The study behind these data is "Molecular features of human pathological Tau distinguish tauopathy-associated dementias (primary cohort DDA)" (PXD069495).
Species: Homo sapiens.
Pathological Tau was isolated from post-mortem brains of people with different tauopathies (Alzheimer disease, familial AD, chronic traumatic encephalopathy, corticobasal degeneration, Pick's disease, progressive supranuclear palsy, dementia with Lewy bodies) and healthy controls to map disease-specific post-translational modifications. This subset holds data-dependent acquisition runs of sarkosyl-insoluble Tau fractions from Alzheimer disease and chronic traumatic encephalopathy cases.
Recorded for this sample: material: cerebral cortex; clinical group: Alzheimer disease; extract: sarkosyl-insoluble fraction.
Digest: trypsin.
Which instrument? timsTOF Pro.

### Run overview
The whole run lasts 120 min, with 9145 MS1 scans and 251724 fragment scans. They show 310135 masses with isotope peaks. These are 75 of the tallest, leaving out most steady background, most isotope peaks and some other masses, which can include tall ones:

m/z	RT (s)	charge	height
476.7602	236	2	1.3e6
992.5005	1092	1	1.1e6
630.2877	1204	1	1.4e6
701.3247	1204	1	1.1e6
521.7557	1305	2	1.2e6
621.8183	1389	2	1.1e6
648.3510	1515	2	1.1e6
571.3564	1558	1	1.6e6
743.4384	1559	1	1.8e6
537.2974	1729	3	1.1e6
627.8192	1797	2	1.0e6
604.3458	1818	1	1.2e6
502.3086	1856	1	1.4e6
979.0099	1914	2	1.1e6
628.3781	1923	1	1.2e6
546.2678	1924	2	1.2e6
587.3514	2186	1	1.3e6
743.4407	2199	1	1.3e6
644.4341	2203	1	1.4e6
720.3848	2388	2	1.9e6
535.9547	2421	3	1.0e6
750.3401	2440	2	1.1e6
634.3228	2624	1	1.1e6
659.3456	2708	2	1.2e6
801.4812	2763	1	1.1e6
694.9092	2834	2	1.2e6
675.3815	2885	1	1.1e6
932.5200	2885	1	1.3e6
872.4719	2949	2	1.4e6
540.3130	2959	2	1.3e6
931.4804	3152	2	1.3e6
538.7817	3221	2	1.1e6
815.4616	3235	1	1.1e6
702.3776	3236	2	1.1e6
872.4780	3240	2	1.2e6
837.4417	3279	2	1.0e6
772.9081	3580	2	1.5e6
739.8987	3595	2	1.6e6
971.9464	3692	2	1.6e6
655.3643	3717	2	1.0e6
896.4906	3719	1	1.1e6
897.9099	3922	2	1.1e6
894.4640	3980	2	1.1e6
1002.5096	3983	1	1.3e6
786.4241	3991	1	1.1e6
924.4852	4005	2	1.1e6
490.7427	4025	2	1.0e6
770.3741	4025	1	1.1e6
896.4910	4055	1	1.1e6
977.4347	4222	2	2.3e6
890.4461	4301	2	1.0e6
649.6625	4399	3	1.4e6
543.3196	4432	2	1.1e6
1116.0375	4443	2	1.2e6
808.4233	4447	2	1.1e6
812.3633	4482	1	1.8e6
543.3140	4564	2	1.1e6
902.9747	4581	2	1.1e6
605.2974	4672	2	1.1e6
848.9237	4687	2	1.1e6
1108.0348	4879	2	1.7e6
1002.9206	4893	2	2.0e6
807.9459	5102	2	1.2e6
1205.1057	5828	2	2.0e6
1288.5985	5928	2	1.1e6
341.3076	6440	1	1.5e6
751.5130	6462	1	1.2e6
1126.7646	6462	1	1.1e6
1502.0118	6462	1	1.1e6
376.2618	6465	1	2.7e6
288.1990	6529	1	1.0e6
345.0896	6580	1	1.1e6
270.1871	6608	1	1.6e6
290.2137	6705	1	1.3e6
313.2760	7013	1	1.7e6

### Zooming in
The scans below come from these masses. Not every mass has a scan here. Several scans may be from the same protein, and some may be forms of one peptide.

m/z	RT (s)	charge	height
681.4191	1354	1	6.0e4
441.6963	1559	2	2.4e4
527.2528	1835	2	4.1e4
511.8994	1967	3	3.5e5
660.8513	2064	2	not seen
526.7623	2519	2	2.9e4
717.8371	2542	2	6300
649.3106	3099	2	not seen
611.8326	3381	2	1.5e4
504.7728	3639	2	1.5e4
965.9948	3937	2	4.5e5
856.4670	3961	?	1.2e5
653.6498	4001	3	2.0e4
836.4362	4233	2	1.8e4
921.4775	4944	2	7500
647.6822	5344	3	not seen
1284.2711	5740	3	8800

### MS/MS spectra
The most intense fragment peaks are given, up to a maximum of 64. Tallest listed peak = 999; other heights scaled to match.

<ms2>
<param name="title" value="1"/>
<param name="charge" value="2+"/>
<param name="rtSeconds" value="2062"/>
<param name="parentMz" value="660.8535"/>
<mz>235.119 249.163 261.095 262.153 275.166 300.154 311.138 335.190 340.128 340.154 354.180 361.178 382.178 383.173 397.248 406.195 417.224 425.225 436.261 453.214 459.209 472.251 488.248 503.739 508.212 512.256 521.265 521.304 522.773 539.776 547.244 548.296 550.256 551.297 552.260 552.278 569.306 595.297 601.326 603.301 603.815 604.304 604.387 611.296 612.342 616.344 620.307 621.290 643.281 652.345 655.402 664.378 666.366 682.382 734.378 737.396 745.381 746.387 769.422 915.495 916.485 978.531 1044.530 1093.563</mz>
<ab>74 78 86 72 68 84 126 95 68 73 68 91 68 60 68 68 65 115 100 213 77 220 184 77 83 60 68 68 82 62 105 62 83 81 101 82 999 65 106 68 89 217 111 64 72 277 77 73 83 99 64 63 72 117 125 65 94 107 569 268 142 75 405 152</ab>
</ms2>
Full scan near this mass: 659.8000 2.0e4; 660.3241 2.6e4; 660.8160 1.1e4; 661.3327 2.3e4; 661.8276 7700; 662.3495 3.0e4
Candidate: GAVD[Dehydrated]GGLSIPHSTK (70%) or other (30%)
From: Large ribosomal subunit protein uL18 (RPL5, P46777), if the peptide is right
What each peak is:
335.190	y3
472.251	y4
569.306	y5
682.382	y6
769.422	y7
1093.563	y11
382.178	b5
552.278	b7
551.297	y5-H2O
664.378	y6-H2O
978.531	y10-H2O
734.378	b9-H2O
354.180	a5
652.345	p-NH3++
311.138	internal-VD[Dehydrated]GG

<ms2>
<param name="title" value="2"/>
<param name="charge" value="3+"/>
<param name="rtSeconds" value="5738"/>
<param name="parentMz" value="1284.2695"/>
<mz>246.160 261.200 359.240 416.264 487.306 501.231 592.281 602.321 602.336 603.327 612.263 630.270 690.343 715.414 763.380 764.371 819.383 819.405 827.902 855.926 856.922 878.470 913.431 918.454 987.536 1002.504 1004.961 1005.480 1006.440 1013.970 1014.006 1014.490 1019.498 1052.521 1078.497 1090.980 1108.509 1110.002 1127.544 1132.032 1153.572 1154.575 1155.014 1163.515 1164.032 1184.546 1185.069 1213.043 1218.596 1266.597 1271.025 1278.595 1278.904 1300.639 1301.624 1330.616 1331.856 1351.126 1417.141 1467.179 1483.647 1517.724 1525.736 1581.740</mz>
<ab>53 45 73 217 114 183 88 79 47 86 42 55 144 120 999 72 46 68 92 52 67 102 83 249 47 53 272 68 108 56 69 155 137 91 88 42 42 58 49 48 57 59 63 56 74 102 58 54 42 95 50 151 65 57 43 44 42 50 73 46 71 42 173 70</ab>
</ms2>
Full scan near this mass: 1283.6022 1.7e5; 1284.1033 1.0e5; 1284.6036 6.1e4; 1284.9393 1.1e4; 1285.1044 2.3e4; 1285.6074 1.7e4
Candidate: IYEGQVEVTGDEYNVESIDGQPGAFTC[Propionamide]YLDAGLAR (99%)
From: Large ribosomal subunit protein uL18 (RPL5, P46777)
What each peak is:
246.160	y2
359.240	y3
416.264	y4
487.306	y5
602.321	y6
715.414	y7
878.470	y8
1052.521	y9
1153.572	y10
1300.639	y11
1525.736	y14
763.380	y14++
855.926	y16++
913.431	y17++
1127.544	y21++
1184.546	y22++
1330.616	y24++
1467.179	y27++
690.343	b6
819.383	b7
918.454	b8
1019.498	b9
1483.647	b13
1004.961	y19-NH3++
1278.595	p-NH3+++
1154.575	y10 isotope

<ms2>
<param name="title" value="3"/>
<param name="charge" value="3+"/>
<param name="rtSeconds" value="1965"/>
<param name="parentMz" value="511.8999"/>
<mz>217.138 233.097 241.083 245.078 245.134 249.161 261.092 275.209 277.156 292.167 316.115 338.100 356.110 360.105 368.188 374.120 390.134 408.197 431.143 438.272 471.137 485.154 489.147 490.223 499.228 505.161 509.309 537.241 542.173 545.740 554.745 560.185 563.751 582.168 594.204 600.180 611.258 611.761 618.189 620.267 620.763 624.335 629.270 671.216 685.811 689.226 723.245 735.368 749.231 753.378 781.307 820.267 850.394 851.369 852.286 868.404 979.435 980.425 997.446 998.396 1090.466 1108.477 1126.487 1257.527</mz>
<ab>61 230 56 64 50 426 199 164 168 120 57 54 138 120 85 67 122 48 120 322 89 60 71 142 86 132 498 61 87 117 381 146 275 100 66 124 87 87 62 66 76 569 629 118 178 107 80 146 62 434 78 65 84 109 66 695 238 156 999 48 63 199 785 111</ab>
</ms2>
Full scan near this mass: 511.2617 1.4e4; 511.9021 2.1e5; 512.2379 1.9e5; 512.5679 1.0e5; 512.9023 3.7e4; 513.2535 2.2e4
Candidate: YLMEEDEDAYKK (99%)
From: Large ribosomal subunit protein uL18 (RPL5, P46777)
What each peak is:
275.209	y2
438.272	y3
509.309	y4
624.335	y5
753.378	y6
868.404	y7
997.446	y8
499.228	y8++
1126.487	y9
563.751	y9++
1257.527	y10
629.270	y10++
685.811	y11++
277.156	b2
408.197	b3
537.241	b4
781.307	b6
735.368	y6-H2O
368.188	y6-H2O++
850.394	y7-H2O
851.369	y7-NH3
979.435	y8-H2O
980.425	y8-NH3
490.223	y8-H2O++
1108.477	y9-H2O
554.745	y9-H2O++
620.267	y10-H2O++
620.763	y10-NH3++
249.161	a2
217.138	internal-LM-CO
233.097	internal-ME-CO
245.078	internal-ED
245.134	internal-LM
261.092	internal-ME
292.167	internal-YK
316.115	internal-EDA
356.110	internal-EED-H2O
360.105	internal-DED
374.120	internal-EED
390.134	internal-MEE
431.143	internal-DEDA
489.147	internal-EDED
505.161	internal-MEED

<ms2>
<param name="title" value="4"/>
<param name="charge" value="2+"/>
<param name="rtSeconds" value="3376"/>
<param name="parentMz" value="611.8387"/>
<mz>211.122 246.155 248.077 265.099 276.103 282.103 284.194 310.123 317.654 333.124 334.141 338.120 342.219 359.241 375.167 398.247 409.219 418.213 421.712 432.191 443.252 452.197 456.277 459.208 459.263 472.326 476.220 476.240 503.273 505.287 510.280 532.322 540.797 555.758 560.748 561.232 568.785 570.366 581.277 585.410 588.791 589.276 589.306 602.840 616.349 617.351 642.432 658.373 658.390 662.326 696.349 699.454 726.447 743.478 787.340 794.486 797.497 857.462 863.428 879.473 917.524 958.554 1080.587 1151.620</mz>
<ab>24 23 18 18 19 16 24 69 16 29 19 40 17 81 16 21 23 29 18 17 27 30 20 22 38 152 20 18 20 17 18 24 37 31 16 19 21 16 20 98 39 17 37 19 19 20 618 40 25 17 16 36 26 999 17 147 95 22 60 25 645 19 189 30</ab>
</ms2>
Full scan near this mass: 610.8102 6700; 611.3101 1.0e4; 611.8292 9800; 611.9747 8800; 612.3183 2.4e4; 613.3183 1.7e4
Candidate: AAYC[Propionamide]TGLLLAR (99%)
From: Large ribosomal subunit protein uL18 (RPL5, P46777)
What each peak is:
246.155	y2
359.241	y3
472.326	y4
585.410	y5
642.432	y6
743.478	y7
917.524	y8
459.263	y8++
1080.587	y9
540.797	y9++
1151.620	y10
342.219	y3-NH3
726.447	y7-NH3
602.840	p-H2O++
276.103	internal-C[Propionamide]T
284.194	internal-GLL
310.123	internal-YC[Propionamide]-CO
333.124	internal-C[Propionamide]TG
338.120	internal-YC[Propionamide]

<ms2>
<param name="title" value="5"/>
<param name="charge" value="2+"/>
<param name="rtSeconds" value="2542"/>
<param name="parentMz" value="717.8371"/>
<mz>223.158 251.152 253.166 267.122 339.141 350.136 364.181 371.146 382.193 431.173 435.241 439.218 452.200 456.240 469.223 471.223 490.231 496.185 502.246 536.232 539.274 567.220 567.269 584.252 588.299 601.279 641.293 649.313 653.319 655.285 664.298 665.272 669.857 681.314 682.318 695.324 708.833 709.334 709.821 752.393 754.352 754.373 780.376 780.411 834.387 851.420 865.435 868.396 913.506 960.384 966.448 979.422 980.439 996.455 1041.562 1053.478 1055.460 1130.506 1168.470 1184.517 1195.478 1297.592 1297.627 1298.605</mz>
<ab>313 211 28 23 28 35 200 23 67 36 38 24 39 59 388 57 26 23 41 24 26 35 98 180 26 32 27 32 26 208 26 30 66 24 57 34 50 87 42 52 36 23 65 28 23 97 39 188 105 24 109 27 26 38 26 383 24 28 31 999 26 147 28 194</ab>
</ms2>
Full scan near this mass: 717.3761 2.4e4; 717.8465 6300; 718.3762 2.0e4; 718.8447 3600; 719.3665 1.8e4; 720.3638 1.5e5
Candidate: HIMGQNVADYMR (99%)
From: Large ribosomal subunit protein uL18 (RPL5, P46777)
What each peak is:
469.223	y3
584.252	y4
655.285	y5
754.352	y6
868.396	y7
996.455	y8
1053.478	y9
1184.517	y10
1297.592	y11
649.313	y11++
251.152	b2
382.193	b3
439.218	b4
567.269	b5
681.314	b6
780.376	b7
851.420	b8
966.448	b9
452.200	y3-NH3
567.220	y4-NH3
979.422	y8-NH3
364.181	b3-H2O
664.298	b6-NH3
834.387	b8-NH3
223.158	a2
539.274	a5
653.319	a6
708.833	p-H2O++
709.334	p-NH3++
350.136	internal-ADY
431.173	internal-MGQN
1298.605	y11 isotope

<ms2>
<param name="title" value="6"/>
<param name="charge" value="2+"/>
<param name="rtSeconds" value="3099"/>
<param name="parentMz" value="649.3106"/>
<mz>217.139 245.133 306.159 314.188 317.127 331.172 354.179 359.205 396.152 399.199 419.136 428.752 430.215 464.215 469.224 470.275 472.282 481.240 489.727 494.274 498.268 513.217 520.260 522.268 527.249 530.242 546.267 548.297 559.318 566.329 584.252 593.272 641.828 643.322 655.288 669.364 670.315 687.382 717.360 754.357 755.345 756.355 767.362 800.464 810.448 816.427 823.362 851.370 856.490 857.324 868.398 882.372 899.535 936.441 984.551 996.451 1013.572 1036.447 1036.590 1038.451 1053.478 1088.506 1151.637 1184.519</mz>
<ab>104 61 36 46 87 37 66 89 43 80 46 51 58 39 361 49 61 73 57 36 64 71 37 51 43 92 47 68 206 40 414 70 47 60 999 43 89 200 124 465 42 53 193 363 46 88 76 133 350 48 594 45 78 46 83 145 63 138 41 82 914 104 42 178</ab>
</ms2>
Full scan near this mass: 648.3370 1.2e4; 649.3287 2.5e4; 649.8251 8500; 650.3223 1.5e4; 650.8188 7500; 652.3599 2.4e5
Relative to scan 5, this peptide measures about 137.05 Da lighter. The peaks in common include that scan's y3, y4, y5, y6, y7, y8, y9 and y10. Shifted by that mass: scan 5's b3 to 245.133 (b2 here), b5 to 430.215 (b4 here), b7 to 643.322 (b6 here).
Candidate: IMGQNVADYMR (99%)
From: Large ribosomal subunit protein uL18 (RPL5, P46777)
What each peak is:
306.159	y2
469.224	y3
584.252	y4
655.288	y5
754.357	y6
868.398	y7
996.451	y8
1053.478	y9
527.249	y9++
1184.519	y10
245.133	b2
430.215	b4
643.322	b6
851.370	y7-NH3
489.727	y8-H2O++
1036.447	y9-NH3
217.139	a2
317.127	internal-MGQ
399.199	internal-GQNV

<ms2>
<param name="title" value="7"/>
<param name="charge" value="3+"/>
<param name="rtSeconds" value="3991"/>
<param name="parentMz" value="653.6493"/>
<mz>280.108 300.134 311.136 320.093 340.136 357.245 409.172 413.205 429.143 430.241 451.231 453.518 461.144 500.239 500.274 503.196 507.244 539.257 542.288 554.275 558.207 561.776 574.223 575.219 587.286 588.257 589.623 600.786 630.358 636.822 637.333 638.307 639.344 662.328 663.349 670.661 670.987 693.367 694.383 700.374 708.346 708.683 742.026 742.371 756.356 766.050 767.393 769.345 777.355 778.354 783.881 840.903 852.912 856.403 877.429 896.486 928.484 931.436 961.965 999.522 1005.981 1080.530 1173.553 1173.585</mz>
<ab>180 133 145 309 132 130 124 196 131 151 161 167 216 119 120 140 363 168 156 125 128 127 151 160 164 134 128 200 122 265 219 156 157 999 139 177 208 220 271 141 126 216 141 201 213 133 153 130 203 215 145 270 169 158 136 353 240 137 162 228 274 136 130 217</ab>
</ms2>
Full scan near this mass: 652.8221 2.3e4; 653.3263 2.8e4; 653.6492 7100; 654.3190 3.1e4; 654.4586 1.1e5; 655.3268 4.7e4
Candidate: [Formyl]-IEGDMIVC[Propionamide]AAYAHELPK (35%) or other (65%)
From: Large ribosomal subunit protein uL18 (RPL5, P46777), if the peptide is right
What each peak is:
357.245	y3
694.383	y6
928.484	y8
999.522	y9
500.274	y9++
1173.585	y10
587.286	y10++
636.822	y11++
693.367	y12++
574.223	b5

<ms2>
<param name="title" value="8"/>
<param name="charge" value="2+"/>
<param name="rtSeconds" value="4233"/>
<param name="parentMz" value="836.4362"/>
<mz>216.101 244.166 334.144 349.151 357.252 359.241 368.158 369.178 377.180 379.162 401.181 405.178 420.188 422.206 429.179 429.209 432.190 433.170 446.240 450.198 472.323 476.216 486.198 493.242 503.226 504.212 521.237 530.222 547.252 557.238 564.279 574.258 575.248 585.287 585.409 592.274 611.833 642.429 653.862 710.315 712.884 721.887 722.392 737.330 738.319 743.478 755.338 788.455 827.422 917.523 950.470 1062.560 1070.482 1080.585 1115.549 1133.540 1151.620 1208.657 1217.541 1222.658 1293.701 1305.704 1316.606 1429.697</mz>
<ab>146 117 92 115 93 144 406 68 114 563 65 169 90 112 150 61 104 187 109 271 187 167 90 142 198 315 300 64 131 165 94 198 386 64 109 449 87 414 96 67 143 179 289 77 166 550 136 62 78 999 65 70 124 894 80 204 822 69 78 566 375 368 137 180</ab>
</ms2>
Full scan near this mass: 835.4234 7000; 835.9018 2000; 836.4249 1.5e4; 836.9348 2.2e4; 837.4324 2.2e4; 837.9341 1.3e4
Compared with scan 4, the neutral mass is about 449.19 Da heavier. The peaks in common include that scan's y3, y4, y5, y6, y7, y8, y9 and y10.
Candidate: TNYAAAYC[Propionamide]TGLLLAR (99%)
From: Large ribosomal subunit protein uL18 (RPL5, P46777)
What each peak is:
359.241	y3
472.323	y4
585.409	y5
642.429	y6
743.478	y7
917.523	y8
1080.585	y9
1151.620	y10
1222.658	y11
611.833	y11++
1293.701	y12
216.101	b2
379.162	b3
450.198	b4
521.237	b5
592.274	b6
755.338	b7
432.190	b4-H2O
433.170	b4-NH3
503.226	b5-H2O
504.212	b5-NH3
574.258	b6-H2O
575.248	b6-NH3
737.330	b7-H2O
738.319	b7-NH3
422.206	a4
493.242	a5
564.279	a6
827.422	p-H2O++
349.151	internal-NYA
377.180	internal-YAAA
420.188	internal-NYAA

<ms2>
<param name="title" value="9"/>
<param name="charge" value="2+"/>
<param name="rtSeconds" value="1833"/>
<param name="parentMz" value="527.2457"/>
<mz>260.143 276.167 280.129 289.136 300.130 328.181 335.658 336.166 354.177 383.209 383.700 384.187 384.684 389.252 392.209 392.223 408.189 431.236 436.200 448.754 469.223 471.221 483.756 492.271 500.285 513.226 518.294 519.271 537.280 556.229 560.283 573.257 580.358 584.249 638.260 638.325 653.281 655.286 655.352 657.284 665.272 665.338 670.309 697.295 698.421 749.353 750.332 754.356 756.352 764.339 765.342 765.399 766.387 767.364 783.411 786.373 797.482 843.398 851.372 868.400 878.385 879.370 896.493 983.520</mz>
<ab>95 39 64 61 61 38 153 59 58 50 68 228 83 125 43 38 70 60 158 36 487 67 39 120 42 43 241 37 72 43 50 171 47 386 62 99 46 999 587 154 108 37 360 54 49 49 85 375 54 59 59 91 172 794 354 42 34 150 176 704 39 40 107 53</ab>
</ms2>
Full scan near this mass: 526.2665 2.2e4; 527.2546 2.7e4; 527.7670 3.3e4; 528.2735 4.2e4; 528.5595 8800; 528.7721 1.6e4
Relative to scan 6, the neutral mass is about 244.13 Da lighter. Shared peaks include scan 6's y3, y4, y5, y6 and y7.
Candidate: GQNVADYMR (99%)
From: Large ribosomal subunit protein uL18 (RPL5, P46777)
What each peak is:
469.223	y3
584.249	y4
655.286	y5
754.356	y6
868.400	y7
300.130	b3
879.370	b8
289.136	y2-NH3
638.260	y5-NH3
851.372	y7-NH3

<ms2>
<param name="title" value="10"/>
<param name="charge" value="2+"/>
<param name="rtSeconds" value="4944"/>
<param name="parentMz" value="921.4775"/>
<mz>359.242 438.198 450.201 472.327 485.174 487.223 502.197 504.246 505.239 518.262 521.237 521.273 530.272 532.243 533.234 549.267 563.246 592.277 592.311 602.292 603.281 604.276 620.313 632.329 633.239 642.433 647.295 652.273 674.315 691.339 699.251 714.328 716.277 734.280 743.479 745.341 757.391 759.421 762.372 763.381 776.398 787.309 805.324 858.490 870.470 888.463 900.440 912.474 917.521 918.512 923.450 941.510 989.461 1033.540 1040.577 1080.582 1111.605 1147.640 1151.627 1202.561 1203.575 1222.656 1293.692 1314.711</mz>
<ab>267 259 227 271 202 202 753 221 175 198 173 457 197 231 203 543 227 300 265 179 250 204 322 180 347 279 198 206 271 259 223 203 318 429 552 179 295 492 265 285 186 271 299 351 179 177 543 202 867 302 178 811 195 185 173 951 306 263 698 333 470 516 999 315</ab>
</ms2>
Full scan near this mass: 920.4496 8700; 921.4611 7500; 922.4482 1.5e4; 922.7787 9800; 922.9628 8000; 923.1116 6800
Compared with scan 8, the neutral mass is about 170.08 Da heavier. The peaks in common include scan 8's y4, y6, y7, y8, y9, y10, y11 and y12. Moved by the same mass: that scan's b6 to 762.372 (b8 here).
Candidate: GLTNYAAAYC[Propionamide]TGLLLAR (99%)
From: Large ribosomal subunit protein uL18 (RPL5, P46777)
What each peak is:
359.242	y3
472.327	y4
642.433	y6
743.479	y7
917.521	y8
1080.582	y9
1151.627	y10
1222.656	y11
1293.692	y12
549.267	b5
620.313	b6
691.339	b7
762.372	b8
532.243	b5-NH3
602.292	b6-H2O
603.281	b6-NH3
674.315	b7-NH3
745.341	b8-NH3
521.273	a5
592.311	a6
912.474	p-H2O++
450.201	internal-TNYA

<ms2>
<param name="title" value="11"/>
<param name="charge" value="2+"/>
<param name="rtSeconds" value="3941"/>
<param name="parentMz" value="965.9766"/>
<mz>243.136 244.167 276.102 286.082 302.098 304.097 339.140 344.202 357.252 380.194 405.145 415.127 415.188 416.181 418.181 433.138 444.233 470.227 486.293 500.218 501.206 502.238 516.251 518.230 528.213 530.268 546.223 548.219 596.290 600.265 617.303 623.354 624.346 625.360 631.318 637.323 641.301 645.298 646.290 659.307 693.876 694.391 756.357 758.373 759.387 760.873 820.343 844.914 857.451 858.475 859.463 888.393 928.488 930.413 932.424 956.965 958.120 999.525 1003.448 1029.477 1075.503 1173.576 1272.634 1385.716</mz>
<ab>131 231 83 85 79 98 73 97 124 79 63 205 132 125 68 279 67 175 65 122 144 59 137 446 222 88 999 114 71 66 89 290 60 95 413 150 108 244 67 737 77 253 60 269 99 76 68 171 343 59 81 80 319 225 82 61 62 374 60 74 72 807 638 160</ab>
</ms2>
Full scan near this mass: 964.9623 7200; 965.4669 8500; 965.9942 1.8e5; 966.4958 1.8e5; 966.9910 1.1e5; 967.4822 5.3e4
Candidate: IEGDMIVC[Propionamide]AAYAHELPK (99%)
From: Large ribosomal subunit protein uL18 (RPL5, P46777)
What each peak is:
244.167	y2
357.252	y3
486.293	y4
623.354	y5
694.391	y6
857.451	y7
928.488	y8
999.525	y9
1173.576	y10
1272.634	y11
1385.716	y12
844.914	y15++
243.136	b2
415.188	b4
546.223	b5
659.307	b6
758.373	b7
932.424	b8
1003.448	b9
528.213	b5-H2O
641.301	b6-H2O
518.230	a5
956.965	p-H2O++
302.098	internal-EGD
304.097	internal-GDM
344.202	internal-MIV
380.194	internal-HEL
433.138	internal-EGDM

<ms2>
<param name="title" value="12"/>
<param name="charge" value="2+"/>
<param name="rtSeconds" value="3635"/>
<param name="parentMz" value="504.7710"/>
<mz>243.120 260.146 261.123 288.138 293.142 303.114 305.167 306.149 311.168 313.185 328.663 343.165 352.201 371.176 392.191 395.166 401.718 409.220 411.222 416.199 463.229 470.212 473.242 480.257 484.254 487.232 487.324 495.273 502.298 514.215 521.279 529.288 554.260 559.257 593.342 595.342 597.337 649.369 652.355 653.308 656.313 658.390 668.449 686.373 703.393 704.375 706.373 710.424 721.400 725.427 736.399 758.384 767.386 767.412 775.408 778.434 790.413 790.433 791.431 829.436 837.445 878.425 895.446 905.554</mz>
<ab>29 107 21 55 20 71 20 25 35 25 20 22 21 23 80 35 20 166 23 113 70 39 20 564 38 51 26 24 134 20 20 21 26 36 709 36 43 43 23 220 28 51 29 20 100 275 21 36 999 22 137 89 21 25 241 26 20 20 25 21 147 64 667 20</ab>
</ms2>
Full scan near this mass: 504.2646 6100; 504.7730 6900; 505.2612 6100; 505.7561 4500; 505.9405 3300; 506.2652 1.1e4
Candidate: IC[Propionamide]QIAYAR (99%)
From: Large ribosomal subunit protein uL18 (RPL5, P46777)
What each peak is:
409.220	y3
480.257	y4
593.342	y5
721.400	y6
895.446	y7
288.138	b2
416.199	b3
392.191	y3-NH3
463.229	y4-NH3
704.375	y6-NH3
878.425	y7-NH3
260.146	a2
303.114	internal-C[Propionamide]Q
487.232	internal-C[Propionamide]QIA

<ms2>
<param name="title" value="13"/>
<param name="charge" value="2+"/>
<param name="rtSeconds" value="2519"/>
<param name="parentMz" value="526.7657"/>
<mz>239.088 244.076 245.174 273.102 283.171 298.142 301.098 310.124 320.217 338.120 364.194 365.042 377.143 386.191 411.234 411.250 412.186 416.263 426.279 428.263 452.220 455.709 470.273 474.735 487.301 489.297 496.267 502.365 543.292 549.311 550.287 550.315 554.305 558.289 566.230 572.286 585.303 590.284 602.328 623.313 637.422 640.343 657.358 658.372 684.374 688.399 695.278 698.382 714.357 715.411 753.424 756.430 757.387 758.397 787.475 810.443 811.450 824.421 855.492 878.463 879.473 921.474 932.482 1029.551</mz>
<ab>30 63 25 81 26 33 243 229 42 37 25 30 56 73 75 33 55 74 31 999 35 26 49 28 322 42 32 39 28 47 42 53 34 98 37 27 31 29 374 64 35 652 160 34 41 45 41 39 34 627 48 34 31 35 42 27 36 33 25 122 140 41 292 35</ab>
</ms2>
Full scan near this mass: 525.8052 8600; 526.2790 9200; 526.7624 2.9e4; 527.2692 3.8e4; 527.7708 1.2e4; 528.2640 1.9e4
Against scan 2, the neutral mass is about 2798.27 Da lighter. Recurring here: scan 2's y4, y5, y6 and y7.
Candidate: C[Propionamide]YLDAGLAR (99%)
From: Large ribosomal subunit protein uL18 (RPL5, P46777)
What each peak is:
416.263	y4
487.301	y5
602.328	y6
715.411	y7
338.120	b2
566.230	b4
470.273	y5-NH3
585.303	y6-NH3
698.382	y7-NH3
310.124	a2

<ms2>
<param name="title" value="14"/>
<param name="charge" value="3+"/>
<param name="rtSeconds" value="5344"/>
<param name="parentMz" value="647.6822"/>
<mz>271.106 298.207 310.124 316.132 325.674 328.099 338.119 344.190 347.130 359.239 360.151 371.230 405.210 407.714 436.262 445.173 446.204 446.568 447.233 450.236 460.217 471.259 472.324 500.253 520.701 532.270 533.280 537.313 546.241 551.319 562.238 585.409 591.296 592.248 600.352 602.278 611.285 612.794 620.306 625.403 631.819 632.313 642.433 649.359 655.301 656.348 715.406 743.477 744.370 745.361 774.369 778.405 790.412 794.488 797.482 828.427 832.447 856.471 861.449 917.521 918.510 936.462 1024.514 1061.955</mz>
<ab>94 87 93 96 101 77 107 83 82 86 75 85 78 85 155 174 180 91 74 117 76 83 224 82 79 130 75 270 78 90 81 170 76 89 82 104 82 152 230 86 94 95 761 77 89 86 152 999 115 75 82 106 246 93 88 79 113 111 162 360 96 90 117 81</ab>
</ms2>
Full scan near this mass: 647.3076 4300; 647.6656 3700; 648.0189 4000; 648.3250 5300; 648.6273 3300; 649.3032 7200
Relative to scan 10, this peptide measures about 99.08 Da heavier. Shared peaks include that scan's y3, y4, y6, y7 and y8. Shifted by that mass: scan 10's b7 to 790.412 (b8 here), b8 to 861.449 (b9 here).
Candidate: VGLTNYAAAYC[Propionamide]TGLLLAR (99%)
From: Large ribosomal subunit protein uL18 (RPL5, P46777)
What each peak is:
359.239	y3
472.324	y4
585.409	y5
642.433	y6
743.477	y7
917.521	y8
371.230	b4
790.412	b8
861.449	b9
1024.514	b10
625.403	y6-NH3

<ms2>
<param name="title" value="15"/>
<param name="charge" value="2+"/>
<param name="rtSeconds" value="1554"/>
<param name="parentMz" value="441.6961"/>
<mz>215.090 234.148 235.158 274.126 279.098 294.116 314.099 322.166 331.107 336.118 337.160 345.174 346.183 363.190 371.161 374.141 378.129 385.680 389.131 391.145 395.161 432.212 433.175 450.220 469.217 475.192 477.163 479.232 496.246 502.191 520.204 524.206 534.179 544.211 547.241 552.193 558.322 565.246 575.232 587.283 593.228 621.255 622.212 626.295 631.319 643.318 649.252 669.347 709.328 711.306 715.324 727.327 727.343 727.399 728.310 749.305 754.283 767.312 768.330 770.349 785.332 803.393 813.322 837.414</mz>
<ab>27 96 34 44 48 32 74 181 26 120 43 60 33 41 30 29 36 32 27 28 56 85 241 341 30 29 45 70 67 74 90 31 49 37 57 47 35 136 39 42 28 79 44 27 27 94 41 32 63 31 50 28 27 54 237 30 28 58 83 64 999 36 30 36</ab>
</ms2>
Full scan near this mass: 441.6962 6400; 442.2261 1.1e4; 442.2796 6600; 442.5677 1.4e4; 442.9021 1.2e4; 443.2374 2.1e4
Candidate: PGYDSESK (99%)
From: Large ribosomal subunit protein uL18 (RPL5, P46777)
What each peak is:
234.148	y2
363.190	y3
450.220	y4
565.246	y5
728.310	y6
785.332	y7
433.175	b4
520.204	b5
649.252	b6
345.174	y3-H2O
432.212	y4-H2O
547.241	y5-H2O
274.126	y5-H2O++
767.312	y7-H2O
502.191	b5-H2O
621.255	a6
279.098	internal-YD
336.118	internal-GYD

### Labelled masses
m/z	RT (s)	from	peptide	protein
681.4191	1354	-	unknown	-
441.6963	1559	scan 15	PGYDSESK	RPL5
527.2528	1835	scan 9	GQNVADYMR	RPL5
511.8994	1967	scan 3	YLMEEDEDAYKK	RPL5
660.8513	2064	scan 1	GAVD[Dehydrated]GGLSIPHSTK (uncertain)	RPL5, if the peptide is right
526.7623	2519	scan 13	C[Propionamide]YLDAGLAR	RPL5
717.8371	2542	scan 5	HIMGQNVADYMR	RPL5
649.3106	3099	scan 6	IMGQNVADYMR	RPL5
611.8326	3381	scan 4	AAYC[Propionamide]TGLLLAR	RPL5
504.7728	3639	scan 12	IC[Propionamide]QIAYAR	RPL5
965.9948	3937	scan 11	IEGDMIVC[Propionamide]AAYAHELPK	RPL5
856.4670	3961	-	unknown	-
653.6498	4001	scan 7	[Formyl]-IEGDMIVC[Propionamide]AAYAHELPK (only a guess)	RPL5, if the peptide is right
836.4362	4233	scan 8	TNYAAAYC[Propionamide]TGLLLAR	RPL5
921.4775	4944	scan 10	GLTNYAAAYC[Propionamide]TGLLLAR	RPL5
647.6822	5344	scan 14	VGLTNYAAAYC[Propionamide]TGLLLAR	RPL5
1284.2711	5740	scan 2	IYEGQVEVTGDEYNVESIDGQPGAFTC[Propionamide]YLDAGLAR	RPL5

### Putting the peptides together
- Scans 2, 3, 4, 5, 6, 8, 9, 10, 11, 12, 13, 14 and 15: 13 peptides of Large ribosomal subunit protein uL18 (RPL5, P46777). These scans cover residues 61-85, 90-107, 118-152, 181-188 and 198-221 of its 297 residues. Scans 1 and 7 may belong here too.